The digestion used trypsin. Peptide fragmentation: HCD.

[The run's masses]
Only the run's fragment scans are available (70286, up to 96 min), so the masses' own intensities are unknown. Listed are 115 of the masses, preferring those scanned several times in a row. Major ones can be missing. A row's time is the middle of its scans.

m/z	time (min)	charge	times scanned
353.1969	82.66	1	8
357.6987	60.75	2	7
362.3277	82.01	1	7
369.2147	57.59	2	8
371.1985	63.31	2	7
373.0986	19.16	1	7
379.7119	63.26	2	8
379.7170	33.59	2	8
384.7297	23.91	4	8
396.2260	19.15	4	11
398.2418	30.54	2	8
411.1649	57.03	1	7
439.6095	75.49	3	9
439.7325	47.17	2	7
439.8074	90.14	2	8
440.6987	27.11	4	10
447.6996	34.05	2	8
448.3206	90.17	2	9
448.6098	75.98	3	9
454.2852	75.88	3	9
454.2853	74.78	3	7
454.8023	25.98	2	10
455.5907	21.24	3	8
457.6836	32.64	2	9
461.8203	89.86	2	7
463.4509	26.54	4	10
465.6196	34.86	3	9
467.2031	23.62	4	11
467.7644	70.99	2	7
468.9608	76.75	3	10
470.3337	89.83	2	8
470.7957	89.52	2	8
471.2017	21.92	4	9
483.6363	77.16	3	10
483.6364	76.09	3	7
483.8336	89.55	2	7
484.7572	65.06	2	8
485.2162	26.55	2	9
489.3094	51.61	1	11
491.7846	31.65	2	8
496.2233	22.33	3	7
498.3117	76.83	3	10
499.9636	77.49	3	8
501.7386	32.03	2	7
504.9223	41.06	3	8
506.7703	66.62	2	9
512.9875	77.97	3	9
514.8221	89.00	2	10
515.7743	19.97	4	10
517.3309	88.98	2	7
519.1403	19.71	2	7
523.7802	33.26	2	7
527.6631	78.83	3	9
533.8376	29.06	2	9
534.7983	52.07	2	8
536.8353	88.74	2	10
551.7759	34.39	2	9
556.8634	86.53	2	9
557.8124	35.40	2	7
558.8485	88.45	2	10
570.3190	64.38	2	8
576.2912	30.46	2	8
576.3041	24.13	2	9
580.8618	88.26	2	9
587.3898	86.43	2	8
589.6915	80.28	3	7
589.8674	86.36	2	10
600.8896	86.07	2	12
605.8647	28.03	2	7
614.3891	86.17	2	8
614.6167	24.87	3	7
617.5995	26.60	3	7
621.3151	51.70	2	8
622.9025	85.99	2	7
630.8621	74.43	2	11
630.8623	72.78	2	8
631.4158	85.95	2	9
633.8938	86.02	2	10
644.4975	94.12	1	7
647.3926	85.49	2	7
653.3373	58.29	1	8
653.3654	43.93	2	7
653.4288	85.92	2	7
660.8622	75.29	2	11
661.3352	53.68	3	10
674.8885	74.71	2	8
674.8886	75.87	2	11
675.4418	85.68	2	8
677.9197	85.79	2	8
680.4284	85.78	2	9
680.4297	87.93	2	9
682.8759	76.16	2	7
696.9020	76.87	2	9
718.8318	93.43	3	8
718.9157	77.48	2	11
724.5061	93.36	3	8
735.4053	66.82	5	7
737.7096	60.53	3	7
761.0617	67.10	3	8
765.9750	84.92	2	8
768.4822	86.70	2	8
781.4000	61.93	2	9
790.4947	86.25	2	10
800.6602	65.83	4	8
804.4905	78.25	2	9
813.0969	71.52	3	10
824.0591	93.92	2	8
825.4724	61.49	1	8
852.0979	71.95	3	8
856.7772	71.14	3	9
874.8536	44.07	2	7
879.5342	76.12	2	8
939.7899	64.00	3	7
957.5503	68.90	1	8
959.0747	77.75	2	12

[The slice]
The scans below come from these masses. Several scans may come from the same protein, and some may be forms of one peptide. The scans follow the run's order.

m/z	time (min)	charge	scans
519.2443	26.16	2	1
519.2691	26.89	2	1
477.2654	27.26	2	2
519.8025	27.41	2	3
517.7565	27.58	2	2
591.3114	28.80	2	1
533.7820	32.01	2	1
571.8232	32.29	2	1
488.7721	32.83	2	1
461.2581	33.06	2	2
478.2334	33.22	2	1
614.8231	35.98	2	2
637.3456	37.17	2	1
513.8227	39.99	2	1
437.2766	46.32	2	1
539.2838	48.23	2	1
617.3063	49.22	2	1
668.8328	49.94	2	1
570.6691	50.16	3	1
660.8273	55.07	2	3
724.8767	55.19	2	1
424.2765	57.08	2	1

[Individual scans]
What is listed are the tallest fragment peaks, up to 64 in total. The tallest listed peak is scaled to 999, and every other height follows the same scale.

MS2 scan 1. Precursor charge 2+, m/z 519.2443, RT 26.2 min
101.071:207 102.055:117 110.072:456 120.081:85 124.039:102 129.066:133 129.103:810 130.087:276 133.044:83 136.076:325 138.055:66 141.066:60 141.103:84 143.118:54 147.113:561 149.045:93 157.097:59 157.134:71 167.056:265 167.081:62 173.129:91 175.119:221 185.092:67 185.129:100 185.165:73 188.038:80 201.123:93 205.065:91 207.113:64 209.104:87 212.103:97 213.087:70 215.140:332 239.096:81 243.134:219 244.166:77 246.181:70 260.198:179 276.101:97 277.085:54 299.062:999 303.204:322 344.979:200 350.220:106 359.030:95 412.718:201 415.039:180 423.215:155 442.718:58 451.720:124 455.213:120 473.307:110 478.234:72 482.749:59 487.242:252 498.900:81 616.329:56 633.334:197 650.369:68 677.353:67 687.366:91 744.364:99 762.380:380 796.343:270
Explained peaks: 101.071 -> a2; 102.055 -> imm. E; 129.066 -> b2; 129.103 -> y1-18; 130.087 -> y1-17; 133.044 -> imm. C(cam); 147.113 -> y1; 212.103 -> b3-64; 246.181 -> y2; 276.101 -> b3; 303.204 -> y3; 423.215 -> y8-64(2+); 455.213 -> y8(2+); 473.307 -> y5; 487.242 -> parent-64(2+); 633.334 -> y6; 744.364 -> y7-18; 762.380 -> y7
Assignment: AGM(ox)EC(cam)GIGVK (prob. 99%)

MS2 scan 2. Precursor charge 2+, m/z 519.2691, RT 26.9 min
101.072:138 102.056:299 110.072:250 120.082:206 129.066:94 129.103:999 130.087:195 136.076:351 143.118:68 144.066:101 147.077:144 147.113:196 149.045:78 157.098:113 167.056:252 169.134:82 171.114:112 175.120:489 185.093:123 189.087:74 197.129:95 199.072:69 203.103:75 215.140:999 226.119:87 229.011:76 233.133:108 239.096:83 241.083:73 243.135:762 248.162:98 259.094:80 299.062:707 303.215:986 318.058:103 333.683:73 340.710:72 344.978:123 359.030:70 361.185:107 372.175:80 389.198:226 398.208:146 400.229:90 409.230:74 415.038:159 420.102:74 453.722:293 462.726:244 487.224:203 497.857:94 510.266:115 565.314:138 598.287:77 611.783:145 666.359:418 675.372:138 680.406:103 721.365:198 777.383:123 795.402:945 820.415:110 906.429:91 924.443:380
Explained peaks: 102.056 -> imm. E; 120.082 -> imm. F; 175.120 -> y1; 215.140 -> a2; 241.083 -> internal EE-18; 243.135 -> b2; 259.094 -> internal EE; 303.215 -> y2; 333.683 -> y5(2+); 372.175 -> b3; 389.198 -> y6-18(2+); 398.208 -> y6(2+); 400.229 -> y3-18; 453.722 -> y7-18(2+); 462.726 -> y7(2+); 510.266 -> parent-18(2+); 565.314 -> y4; 666.359 -> y5; 795.402 -> y6; 906.429 -> y7-18; 924.443 -> y7
Assignment: LEETFDKR (prob. 99%)

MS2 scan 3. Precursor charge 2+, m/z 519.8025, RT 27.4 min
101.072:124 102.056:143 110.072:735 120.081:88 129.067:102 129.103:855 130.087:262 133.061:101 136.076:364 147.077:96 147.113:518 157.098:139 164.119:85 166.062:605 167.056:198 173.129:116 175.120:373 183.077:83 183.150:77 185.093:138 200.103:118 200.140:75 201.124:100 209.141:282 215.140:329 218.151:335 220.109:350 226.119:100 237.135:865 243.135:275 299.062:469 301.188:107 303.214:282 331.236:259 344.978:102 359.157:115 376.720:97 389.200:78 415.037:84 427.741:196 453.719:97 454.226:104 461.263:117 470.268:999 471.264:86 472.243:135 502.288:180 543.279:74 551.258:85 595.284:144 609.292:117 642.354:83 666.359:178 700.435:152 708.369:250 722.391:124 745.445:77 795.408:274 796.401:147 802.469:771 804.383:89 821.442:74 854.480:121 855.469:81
Explained peaks: 102.056 -> imm. E; 110.072 -> imm. H; 129.103 -> y1-18; 130.087 -> y1-17; 147.113 -> y1; 200.140 -> y2-18; 201.124 -> y2-17; 209.141 -> a2; 218.151 -> y2; 237.135 -> b2; 331.236 -> y3; 359.157 -> internal GTEA; 461.263 -> y9-18(2+); 470.268 -> y9(2+); 595.284 -> b6; 708.369 -> b7; 745.445 -> y7; 802.469 -> y8
Assignment: VHGTEAILAK (prob. 99%)

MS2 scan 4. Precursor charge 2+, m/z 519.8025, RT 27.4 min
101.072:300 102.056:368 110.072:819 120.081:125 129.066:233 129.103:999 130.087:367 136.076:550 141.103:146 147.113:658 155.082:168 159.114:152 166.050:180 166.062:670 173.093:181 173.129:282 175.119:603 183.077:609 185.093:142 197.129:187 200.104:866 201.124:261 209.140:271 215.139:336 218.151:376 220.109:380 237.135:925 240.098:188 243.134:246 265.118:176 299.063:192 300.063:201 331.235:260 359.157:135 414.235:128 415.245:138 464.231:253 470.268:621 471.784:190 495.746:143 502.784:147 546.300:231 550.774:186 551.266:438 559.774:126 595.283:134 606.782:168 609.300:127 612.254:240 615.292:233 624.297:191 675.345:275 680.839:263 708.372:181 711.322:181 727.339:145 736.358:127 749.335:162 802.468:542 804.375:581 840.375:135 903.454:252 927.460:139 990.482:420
Same precursor as scan 3 and at about the same time. Recurring here: scan 3's b2, b6, b7, y1, y2, y3, y8 and y9(2+).
Explained peaks: 102.056 -> imm. E; 110.072 -> imm. H; 129.103 -> y1-18; 130.087 -> y1-17; 147.113 -> y1; 201.124 -> y2-17; 209.140 -> a2; 218.151 -> y2; 237.135 -> b2; 331.235 -> y3; 359.157 -> internal GTEA; 470.268 -> y9(2+); 595.283 -> b6; 708.372 -> b7; 802.468 -> y8
Assignment: VHGTEAILAK (prob. 99%)

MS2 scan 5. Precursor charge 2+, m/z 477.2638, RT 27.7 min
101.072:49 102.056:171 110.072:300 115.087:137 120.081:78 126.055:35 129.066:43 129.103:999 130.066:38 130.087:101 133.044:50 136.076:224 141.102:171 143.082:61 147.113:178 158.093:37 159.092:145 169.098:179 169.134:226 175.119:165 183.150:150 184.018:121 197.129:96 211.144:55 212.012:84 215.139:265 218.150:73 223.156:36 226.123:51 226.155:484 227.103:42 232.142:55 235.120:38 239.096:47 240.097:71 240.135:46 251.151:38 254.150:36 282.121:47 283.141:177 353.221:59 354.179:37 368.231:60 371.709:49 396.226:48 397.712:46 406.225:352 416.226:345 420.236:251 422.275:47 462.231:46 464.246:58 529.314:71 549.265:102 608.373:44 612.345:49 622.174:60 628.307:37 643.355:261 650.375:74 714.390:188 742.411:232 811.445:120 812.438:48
Explained peaks: 115.087 -> a2; 143.082 -> b2; 158.093 -> y1-17; 175.119 -> y1; 240.135 -> b3; 283.141 -> internal PAN; 354.179 -> internal APAN; 396.226 -> internal PANL; 397.712 -> y8-17(2+); 406.225 -> y8(2+); 416.226 -> y4; 529.314 -> y5; 643.355 -> y6; 714.390 -> y7; 811.445 -> y8
Assignment: AAPANLPGSR (prob. 99%)

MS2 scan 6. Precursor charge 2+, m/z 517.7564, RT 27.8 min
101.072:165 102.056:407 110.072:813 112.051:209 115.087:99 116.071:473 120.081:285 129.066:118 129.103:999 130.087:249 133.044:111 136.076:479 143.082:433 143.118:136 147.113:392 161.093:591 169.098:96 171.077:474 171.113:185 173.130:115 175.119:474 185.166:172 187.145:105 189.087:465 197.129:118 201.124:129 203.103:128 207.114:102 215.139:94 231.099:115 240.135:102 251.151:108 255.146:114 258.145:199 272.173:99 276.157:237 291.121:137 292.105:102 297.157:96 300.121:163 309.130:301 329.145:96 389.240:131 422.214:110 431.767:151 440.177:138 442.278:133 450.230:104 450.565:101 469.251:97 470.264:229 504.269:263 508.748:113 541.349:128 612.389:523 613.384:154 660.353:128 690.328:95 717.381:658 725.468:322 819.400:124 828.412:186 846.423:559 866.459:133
Explained peaks: 102.056 -> imm. E; 129.103 -> y1-18; 130.087 -> y1-17; 147.113 -> y1; 161.093 -> a2; 171.077 -> b2-18; 189.087 -> b2; 258.145 -> y2-18; 276.157 -> y2; 300.121 -> b3-18; 329.145 -> internal GGVD; 389.240 -> y3; 504.269 -> y4; 508.748 -> parent-18(2+); 660.353 -> y6; 717.381 -> y7; 828.412 -> y8-18; 846.423 -> y8
Assignment: STEGGVDIEK (prob. 99%)

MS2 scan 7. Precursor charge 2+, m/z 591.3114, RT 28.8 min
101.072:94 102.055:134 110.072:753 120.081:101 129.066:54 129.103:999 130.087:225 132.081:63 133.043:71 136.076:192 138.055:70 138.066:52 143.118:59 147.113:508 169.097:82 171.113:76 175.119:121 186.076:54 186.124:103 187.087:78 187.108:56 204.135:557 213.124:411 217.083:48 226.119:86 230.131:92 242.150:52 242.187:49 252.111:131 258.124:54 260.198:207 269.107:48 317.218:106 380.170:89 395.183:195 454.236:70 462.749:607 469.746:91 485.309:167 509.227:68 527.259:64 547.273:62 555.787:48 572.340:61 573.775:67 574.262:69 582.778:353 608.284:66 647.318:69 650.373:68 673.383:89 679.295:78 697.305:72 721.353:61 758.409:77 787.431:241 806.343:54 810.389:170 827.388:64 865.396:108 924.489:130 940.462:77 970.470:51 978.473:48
Explained peaks: 110.072 -> imm. H; 129.103 -> y1-18; 130.087 -> y1-17; 143.118 -> internal IG-28; 147.113 -> y1; 169.097 -> internal PA; 171.113 -> internal IG; 186.124 -> y2-18; 187.108 -> y2-17; 204.135 -> y2; 230.131 -> a2; 242.150 -> internal AIG; 252.111 -> internal HN; 258.124 -> b2; 317.218 -> y3; 395.183 -> b3; 454.236 -> y9-17(2+); 462.749 -> y9(2+); 485.309 -> y5; 509.227 -> b4; 547.273 -> y10-17(2+); 555.787 -> y10(2+); 572.340 -> y6; 673.383 -> y7; 679.295 -> b6-18; 697.305 -> b6; 787.431 -> y8; 865.396 -> b8; 924.489 -> y9; 978.473 -> b9
Assignment: AWHNTSPAIGK (prob. 99%)

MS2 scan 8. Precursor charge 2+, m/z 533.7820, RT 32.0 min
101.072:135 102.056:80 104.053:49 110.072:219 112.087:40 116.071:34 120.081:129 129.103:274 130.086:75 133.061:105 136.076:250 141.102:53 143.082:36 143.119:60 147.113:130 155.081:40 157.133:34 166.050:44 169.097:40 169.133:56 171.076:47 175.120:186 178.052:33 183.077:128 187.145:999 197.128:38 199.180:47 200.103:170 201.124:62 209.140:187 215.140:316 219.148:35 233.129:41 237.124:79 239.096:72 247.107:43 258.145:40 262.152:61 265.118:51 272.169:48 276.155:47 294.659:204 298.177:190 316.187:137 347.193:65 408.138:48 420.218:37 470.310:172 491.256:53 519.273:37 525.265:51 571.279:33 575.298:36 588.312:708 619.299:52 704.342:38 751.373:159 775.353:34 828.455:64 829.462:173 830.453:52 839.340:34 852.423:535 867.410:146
Explained peaks: 112.087 -> imm. R-17; 136.076 -> imm. Y; 141.102 -> internal PA-28; 169.097 -> internal PA; 175.120 -> y1; 187.145 -> a2; 197.128 -> b2-18; 215.140 -> b2; 237.124 -> internal TY-28; 247.107 -> internal TY-18; 265.118 -> internal TY; 294.659 -> y6(2+); 298.177 -> b3-18; 316.187 -> b3; 420.218 -> y4; 491.256 -> y5; 525.265 -> parent-17(2+); 571.279 -> y6-17; 588.312 -> y6; 751.373 -> y7; 852.423 -> y8
Assignment: TITYPASTGR (prob. 99%)

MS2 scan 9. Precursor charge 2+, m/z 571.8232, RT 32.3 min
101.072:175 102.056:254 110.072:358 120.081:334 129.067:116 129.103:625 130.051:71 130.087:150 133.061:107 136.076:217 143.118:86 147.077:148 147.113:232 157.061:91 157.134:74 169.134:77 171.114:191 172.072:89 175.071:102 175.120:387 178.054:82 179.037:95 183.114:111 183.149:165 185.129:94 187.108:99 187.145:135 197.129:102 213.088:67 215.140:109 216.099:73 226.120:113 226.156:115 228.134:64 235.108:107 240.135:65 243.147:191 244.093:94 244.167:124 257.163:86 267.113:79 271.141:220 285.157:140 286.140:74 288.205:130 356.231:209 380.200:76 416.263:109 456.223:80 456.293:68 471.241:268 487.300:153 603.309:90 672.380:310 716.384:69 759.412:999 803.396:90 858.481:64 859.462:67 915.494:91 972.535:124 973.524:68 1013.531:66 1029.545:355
Explained peaks: 101.072 -> imm. Q; 143.118 -> a2; 171.114 -> b2; 172.072 -> internal GGG; 175.120 -> y1; 228.134 -> b3; 257.163 -> a4; 271.141 -> internal GGGV; 285.157 -> b4; 288.205 -> y2; 416.263 -> y4; 487.300 -> y5; 672.380 -> y7; 759.412 -> y8; 858.481 -> y9; 915.494 -> y10; 972.535 -> y11; 1029.545 -> y12
Assignment: IGGGVSGQAGAIR (prob. 99%)

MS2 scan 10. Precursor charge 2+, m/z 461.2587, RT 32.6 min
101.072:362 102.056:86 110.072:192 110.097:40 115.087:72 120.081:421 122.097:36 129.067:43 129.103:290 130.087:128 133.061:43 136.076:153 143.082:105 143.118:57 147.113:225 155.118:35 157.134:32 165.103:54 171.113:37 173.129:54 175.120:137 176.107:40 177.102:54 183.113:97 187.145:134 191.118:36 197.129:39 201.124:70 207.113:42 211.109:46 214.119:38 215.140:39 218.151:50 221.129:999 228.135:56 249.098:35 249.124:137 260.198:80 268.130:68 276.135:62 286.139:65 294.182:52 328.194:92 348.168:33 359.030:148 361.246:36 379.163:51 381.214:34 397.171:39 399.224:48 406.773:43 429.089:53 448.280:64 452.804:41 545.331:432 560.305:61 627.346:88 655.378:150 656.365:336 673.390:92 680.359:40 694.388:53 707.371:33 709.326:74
Explained peaks: 101.072 -> imm. Q; 120.081 -> imm. F; 129.103 -> y1-18; 130.087 -> y1-17; 147.113 -> y1; 187.145 -> internal TI-28; 197.129 -> internal TI-18; 215.140 -> internal TI; 221.129 -> a2; 249.124 -> b2; 260.198 -> y2; 268.130 -> internal PST-18; 276.135 -> internal FQ; 286.139 -> internal PST; 328.194 -> y6-18(2+); 361.246 -> y3; 399.224 -> internal PSTI; 448.280 -> y4; 545.331 -> y5; 655.378 -> y6-18; 656.365 -> y6-17; 673.390 -> y6
Assignment: TFQPSTIK (prob. 99%)

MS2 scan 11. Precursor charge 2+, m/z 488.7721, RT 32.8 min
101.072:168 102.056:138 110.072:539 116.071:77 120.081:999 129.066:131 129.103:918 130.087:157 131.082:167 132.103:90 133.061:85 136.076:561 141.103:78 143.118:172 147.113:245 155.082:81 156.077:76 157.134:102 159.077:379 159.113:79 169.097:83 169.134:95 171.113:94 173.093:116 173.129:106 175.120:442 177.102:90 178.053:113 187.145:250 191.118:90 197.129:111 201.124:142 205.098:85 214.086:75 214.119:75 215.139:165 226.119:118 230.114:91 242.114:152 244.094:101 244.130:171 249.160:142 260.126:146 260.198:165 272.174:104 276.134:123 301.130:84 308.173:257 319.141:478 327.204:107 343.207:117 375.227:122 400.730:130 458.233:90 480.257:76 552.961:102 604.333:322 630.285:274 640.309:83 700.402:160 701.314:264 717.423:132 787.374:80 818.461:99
Explained peaks: 101.072 -> imm. Q; 131.082 -> a2; 132.103 -> y1; 159.077 -> b2; 242.114 -> b3-18; 260.126 -> b3; 260.198 -> y2; 375.227 -> y3; 400.730 -> y7-18(2+); 480.257 -> parent-17(2+); 604.333 -> y5; 717.423 -> y6; 818.461 -> y7
Assignment: TGTLTQDKI (prob. 99%)

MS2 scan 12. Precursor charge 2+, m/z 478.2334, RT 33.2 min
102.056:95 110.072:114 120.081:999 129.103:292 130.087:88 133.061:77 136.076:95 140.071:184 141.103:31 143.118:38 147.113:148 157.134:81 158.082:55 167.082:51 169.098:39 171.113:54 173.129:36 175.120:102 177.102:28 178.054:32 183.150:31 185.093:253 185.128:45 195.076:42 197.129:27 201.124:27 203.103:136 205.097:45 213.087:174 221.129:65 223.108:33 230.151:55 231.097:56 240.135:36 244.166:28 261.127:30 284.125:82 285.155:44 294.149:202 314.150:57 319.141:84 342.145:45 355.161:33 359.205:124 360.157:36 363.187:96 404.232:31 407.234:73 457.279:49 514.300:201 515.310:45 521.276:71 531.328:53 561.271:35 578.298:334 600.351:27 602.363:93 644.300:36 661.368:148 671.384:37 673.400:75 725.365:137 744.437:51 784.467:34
Explained peaks: 102.056 -> a1; 120.081 -> imm. F; 129.103 -> y1-18; 130.087 -> y1-17; 147.113 -> y1; 177.102 -> internal FG-28; 203.103 -> a2; 205.097 -> internal FG; 213.087 -> b2-18; 230.151 -> y2-64; 231.097 -> b2; 261.127 -> internal IM(ox); 285.155 -> internal GNI; 294.149 -> y2; 319.141 -> internal FGN; 360.157 -> b3-18; 363.187 -> y6(2+); 407.234 -> y3; 457.279 -> y4-64; 514.300 -> y5-64; 521.276 -> y4; 561.271 -> y5-17; 578.298 -> y5; 644.300 -> b6-18; 661.368 -> y6-64; 725.365 -> y6
Assignment: ETFGNIM(ox)K (prob. 99%)

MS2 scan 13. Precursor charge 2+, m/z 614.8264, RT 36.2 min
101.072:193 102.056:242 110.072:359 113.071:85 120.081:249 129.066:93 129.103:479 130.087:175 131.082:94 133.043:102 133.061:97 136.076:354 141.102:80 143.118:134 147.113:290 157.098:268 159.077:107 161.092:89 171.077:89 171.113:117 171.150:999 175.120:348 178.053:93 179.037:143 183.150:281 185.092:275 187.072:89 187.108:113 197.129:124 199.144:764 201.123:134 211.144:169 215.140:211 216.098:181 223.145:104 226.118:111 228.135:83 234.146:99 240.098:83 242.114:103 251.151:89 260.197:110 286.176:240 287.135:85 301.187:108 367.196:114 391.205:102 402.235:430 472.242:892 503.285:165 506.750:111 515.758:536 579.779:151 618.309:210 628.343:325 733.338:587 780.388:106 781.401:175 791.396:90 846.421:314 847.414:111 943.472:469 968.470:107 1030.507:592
Explained peaks: 129.103 -> y1-18; 130.087 -> y1-17; 131.082 -> internal AS-28; 147.113 -> y1; 157.098 -> internal SP-28; 159.077 -> internal AS; 171.150 -> a2; 183.150 -> internal PI-28; 185.092 -> internal SP; 187.108 -> internal VS; 199.144 -> b2; 211.144 -> internal PI; 234.146 -> y2; 286.176 -> b3; 402.235 -> y4; 472.242 -> y9(2+); 503.285 -> y5; 506.750 -> y10-18(2+); 515.758 -> y10(2+); 618.309 -> y6; 733.338 -> y7; 846.421 -> y8; 943.472 -> y9; 1030.507 -> y10
Assignment: VVSPIDDTPASK (prob. 99%)

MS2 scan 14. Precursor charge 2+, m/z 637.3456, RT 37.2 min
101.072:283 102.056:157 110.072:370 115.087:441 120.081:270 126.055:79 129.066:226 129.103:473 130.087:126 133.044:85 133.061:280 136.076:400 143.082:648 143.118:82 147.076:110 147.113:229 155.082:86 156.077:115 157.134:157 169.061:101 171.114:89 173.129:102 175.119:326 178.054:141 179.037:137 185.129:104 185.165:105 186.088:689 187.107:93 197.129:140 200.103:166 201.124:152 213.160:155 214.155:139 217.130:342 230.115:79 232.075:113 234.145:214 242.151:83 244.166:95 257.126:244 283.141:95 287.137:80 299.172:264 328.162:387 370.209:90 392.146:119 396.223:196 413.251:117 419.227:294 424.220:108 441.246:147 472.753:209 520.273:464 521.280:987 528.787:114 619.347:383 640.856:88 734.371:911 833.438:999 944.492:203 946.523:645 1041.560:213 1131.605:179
Explained peaks: 101.072 -> imm. Q; 115.087 -> a2; 129.066 -> internal AG; 129.103 -> y1-18; 130.087 -> y1-17; 143.082 -> b2; 147.113 -> y1; 173.129 -> internal VT-28; 185.165 -> internal LV-28; 186.088 -> internal GQ; 200.103 -> b3; 201.124 -> internal VT; 213.160 -> internal LV; 214.155 -> internal QL-28; 234.145 -> y2; 242.151 -> internal QL; 257.126 -> internal AGQ; 287.137 -> internal TGQ; 299.172 -> internal GQL; 328.162 -> b4; 370.209 -> internal AGQL; 413.251 -> a5; 419.227 -> y4; 424.220 -> b5-17; 441.246 -> b5; 520.273 -> y5; 528.787 -> y10-18(2+); 619.347 -> y6; 734.371 -> y7; 833.438 -> y8; 946.523 -> y9; 1131.605 -> y11
Assignment: AAGQLVDVTGQSK (prob. 99%)

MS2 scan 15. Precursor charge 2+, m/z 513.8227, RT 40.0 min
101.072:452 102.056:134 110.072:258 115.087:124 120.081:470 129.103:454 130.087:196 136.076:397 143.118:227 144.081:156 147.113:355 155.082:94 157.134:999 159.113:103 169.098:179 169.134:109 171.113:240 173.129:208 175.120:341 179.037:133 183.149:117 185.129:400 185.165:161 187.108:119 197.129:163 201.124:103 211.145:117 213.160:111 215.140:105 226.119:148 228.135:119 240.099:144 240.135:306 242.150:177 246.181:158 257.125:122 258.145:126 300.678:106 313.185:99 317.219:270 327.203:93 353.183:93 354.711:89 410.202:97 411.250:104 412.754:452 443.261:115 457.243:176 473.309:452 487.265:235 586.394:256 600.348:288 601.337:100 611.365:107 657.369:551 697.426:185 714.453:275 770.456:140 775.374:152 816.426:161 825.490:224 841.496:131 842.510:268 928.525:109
Explained peaks: 101.072 -> imm. Q; 129.103 -> y1-18; 130.087 -> y1-17; 147.113 -> y1; 157.134 -> a2; 185.129 -> b2; 228.135 -> internal GVA; 246.181 -> y2; 313.185 -> b3; 317.219 -> y3; 327.203 -> internal GVAV; 473.309 -> y5; 586.394 -> y6; 697.426 -> y7-17; 714.453 -> y7; 825.490 -> y8-17; 842.510 -> y8
Assignment: ALQQIGVAVK (prob. 99%)

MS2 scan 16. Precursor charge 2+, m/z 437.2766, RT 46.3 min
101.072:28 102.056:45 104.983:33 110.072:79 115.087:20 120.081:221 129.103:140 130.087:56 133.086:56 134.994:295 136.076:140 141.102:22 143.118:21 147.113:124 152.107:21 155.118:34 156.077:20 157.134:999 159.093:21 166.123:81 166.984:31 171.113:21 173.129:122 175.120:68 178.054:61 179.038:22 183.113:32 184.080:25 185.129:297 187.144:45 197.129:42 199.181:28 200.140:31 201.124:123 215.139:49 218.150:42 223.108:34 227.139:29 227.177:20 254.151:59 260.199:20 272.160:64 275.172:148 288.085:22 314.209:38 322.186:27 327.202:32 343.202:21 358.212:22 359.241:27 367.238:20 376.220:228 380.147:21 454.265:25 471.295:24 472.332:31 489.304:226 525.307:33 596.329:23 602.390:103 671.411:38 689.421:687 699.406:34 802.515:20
Explained peaks: 129.103 -> y1-18; 130.087 -> y1-17; 147.113 -> y1; 157.134 -> a2; 185.129 -> b2; 187.144 -> internal LT-28; 197.129 -> internal LT-18; 199.181 -> internal LL-28; 200.140 -> y2-18; 201.124 -> y2-17; 215.139 -> internal LT; 218.150 -> y2; 227.177 -> internal LL; 254.151 -> b3-18; 272.160 -> b3; 275.172 -> y3; 314.209 -> internal LSL; 358.212 -> y4-18; 367.238 -> b4-18; 376.220 -> y4; 471.295 -> y5-18; 489.304 -> y5; 602.390 -> y6; 671.411 -> y7-18; 689.421 -> y7
Assignment: ALSLLTGAK (prob. 99%)

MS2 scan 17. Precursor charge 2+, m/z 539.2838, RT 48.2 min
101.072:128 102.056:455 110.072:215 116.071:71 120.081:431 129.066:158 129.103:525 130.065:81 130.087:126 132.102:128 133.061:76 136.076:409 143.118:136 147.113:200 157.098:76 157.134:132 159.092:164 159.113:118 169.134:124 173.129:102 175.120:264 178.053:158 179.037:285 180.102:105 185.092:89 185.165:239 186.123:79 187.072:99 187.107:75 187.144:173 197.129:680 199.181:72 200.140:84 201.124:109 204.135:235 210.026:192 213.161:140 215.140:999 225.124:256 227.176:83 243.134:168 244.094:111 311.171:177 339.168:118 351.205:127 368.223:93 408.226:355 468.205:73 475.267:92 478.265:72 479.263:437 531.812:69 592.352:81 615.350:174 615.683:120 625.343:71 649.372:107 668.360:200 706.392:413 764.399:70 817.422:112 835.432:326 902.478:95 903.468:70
Explained peaks: 101.072 -> internal AG-28; 102.056 -> a1; 120.081 -> imm. F; 129.066 -> internal AG; 129.103 -> y1-18; 130.087 -> y1-17; 147.113 -> y1; 186.123 -> y2-18; 187.072 -> internal EG; 187.107 -> y2-17; 204.135 -> y2; 215.140 -> a2; 225.124 -> b2-18; 243.134 -> b2; 244.094 -> internal EGG; 351.205 -> y3; 408.226 -> y4; 468.205 -> b5-18; 479.263 -> y5; 592.352 -> y6; 649.372 -> y7; 706.392 -> y8; 817.422 -> y9-18; 835.432 -> y9
Assignment: EIEGGIAGFGK (prob. 99%)

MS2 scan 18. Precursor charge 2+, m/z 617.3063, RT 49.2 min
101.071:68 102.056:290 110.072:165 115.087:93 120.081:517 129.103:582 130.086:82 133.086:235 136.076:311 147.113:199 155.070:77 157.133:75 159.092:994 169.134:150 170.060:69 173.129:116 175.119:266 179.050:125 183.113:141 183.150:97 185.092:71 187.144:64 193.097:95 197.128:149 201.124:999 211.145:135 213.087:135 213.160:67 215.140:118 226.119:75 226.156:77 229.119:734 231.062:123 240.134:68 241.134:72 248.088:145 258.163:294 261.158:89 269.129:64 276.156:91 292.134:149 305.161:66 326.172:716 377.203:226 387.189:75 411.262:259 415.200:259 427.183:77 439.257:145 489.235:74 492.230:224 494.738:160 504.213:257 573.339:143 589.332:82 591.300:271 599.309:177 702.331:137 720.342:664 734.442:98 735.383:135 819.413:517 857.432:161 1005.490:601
Explained peaks: 102.056 -> imm. E; 129.103 -> y1-18; 130.086 -> y1-17; 147.113 -> y1; 159.092 -> imm. W; 201.124 -> a2; 229.119 -> b2; 276.156 -> y2; 377.203 -> y3; 415.200 -> b3; 492.230 -> y4; 494.738 -> y8-17(2+); 591.300 -> y5; 702.331 -> y6-18; 720.342 -> y6; 819.413 -> y7; 1005.490 -> y8
Assignment: VEWVEVDTEK (prob. 99%)

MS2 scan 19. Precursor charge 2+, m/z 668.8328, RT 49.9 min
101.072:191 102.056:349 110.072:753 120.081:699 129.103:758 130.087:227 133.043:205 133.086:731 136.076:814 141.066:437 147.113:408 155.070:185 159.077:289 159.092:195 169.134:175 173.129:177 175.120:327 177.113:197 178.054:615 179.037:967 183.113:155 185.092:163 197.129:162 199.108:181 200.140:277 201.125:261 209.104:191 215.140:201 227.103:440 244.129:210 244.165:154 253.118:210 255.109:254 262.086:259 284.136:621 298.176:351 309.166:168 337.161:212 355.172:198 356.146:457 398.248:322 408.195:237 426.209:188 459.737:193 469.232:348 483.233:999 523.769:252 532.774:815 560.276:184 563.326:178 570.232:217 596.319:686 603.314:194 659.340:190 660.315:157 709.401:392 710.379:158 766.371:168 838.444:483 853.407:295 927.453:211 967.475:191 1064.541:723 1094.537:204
Explained peaks: 102.056 -> imm. E; 110.072 -> imm. H; 141.066 -> b2-18; 159.077 -> b2; 255.109 -> b3-18; 284.136 -> y3; 337.161 -> y4-18; 355.172 -> y4; 356.146 -> internal PEE; 426.209 -> y5; 469.232 -> internal PEEL; 483.233 -> y6; 523.769 -> y11-18(2+); 532.774 -> y11(2+); 596.319 -> y7; 660.315 -> parent-17(2+); 709.401 -> y8; 838.444 -> y9; 1064.541 -> y11
Assignment: GTNPEELIGAAHAG (prob. 99%)

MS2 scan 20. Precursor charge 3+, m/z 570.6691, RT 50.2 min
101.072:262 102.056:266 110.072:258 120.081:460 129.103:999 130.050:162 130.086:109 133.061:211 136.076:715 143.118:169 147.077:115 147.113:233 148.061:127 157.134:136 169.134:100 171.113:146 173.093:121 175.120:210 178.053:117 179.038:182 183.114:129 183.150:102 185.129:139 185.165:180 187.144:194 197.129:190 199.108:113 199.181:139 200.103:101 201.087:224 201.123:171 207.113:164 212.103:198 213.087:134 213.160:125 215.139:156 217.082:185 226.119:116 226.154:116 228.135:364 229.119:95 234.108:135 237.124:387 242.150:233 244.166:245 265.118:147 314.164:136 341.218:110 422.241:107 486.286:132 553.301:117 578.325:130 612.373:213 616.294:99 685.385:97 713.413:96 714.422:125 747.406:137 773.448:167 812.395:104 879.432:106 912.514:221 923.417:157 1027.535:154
Explained peaks: 101.072 -> a2; 129.103 -> y1-18; 130.086 -> y1-17; 147.113 -> y1; 226.154 -> y2-18; 228.135 -> b3; 244.166 -> y2; 341.218 -> b4; 578.325 -> y11(2+); 685.385 -> y13(2+); 714.422 -> y7; 773.448 -> b16-18(2+); 912.514 -> y9; 1027.535 -> y10
Assignment: AGVITLKDPTNALATPK (prob. 99%)

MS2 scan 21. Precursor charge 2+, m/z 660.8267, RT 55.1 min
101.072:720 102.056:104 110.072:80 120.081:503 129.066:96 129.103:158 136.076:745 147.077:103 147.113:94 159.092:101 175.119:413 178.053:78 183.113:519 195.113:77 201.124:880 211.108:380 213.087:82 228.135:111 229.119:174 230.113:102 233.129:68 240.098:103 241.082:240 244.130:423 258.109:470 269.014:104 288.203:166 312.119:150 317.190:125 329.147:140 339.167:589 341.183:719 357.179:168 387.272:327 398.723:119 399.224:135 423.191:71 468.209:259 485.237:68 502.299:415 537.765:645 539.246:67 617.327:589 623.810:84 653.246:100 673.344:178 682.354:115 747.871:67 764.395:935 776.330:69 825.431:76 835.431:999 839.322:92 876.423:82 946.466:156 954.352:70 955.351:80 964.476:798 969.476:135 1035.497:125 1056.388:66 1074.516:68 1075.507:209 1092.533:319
Explained peaks: 101.072 -> imm. Q; 102.056 -> a1; 120.081 -> imm. F; 175.119 -> y1; 201.124 -> a2; 211.108 -> b2-18; 228.135 -> internal VQ; 229.119 -> b2; 230.113 -> internal QE-28; 240.098 -> internal QE-18; 258.109 -> internal QE; 288.203 -> y2; 329.147 -> internal QEA; 339.167 -> b3-18; 357.179 -> b3; 387.272 -> y3; 468.209 -> b4-18; 502.299 -> y4; 537.765 -> y9-18(2+); 539.246 -> b5-18; 617.327 -> y5; 764.395 -> y6; 835.431 -> y7; 946.466 -> y8-18; 964.476 -> y8; 1074.516 -> y9-18; 1075.507 -> y9-17; 1092.533 -> y9
Assignment: EVQEAFDDVIR (prob. 99%)

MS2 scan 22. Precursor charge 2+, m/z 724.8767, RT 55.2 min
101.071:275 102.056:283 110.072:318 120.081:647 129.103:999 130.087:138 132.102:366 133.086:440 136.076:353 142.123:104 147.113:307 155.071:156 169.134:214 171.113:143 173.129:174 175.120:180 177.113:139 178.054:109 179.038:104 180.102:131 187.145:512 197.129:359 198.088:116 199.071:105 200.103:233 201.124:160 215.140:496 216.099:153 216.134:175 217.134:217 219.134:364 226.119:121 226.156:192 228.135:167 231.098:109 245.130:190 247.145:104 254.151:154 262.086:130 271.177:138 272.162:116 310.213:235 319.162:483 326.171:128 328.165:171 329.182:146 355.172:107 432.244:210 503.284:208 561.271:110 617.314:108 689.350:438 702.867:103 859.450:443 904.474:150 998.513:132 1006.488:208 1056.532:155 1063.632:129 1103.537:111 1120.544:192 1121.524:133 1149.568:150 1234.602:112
Explained peaks: 102.056 -> imm. E; 129.103 -> y1-18; 130.087 -> y1-17; 147.113 -> y1; 187.145 -> a2; 197.129 -> b2-18; 215.140 -> b2; 228.135 -> internal GLG; 310.213 -> b3-18; 319.162 -> y3; 432.244 -> y4; 503.284 -> y5; 689.350 -> y7; 859.450 -> y9; 1006.488 -> y10; 1121.524 -> y11; 1234.602 -> y12
Assignment: ITLN(deam)M(ox)GLGEAIGDK (prob. 85%) / ITLNM(ox)GLGEAIGDK isolated at M+1 (prob. 15%)

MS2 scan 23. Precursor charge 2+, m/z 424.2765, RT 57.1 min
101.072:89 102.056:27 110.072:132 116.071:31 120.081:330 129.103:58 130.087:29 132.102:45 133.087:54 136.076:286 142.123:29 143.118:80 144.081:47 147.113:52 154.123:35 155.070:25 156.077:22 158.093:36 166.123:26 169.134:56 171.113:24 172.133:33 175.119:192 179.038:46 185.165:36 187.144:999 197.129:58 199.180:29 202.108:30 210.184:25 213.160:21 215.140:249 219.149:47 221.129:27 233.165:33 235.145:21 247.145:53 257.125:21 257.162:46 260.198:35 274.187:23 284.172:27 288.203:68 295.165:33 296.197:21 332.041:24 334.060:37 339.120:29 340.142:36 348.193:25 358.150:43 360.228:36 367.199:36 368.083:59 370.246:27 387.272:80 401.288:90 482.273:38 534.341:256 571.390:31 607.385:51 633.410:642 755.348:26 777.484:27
Explained peaks: 120.081 -> imm. F; 158.093 -> y1-17; 175.119 -> y1; 185.165 -> internal IV-28; 187.144 -> a2; 197.129 -> b2-18; 213.160 -> internal IV; 215.140 -> b2; 219.149 -> internal VF-28; 247.145 -> internal VF; 257.162 -> y2-17; 274.187 -> y2; 296.197 -> b3-18; 360.228 -> internal IVF; 370.246 -> y3-17; 387.272 -> y3; 534.341 -> y4; 633.410 -> y5
Assignment: TIVFLVR (prob. 99%)

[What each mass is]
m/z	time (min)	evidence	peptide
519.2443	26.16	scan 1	AGM(ox)EC(cam)GIGVK
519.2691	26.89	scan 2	LEETFDKR
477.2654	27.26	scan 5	AAPANLPGSR
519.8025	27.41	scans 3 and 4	VHGTEAILAK
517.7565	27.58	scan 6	STEGGVDIEK
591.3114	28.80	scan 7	AWHNTSPAIGK
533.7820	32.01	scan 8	TITYPASTGR
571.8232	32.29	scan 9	IGGGVSGQAGAIR
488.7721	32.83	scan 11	TGTLTQDKI
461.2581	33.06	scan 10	TFQPSTIK
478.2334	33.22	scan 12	ETFGNIM(ox)K
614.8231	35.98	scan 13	VVSPIDDTPASK
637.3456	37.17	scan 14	AAGQLVDVTGQSK
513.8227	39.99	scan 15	ALQQIGVAVK
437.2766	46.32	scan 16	ALSLLTGAK
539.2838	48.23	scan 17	EIEGGIAGFGK
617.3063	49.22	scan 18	VEWVEVDTEK
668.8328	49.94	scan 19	GTNPEELIGAAHAG
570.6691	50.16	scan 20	AGVITLKDPTNALATPK
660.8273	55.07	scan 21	EVQEAFDDVIR
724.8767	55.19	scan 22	ITLN(deam)M(ox)GLGEAIGDK
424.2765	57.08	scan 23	TIVFLVR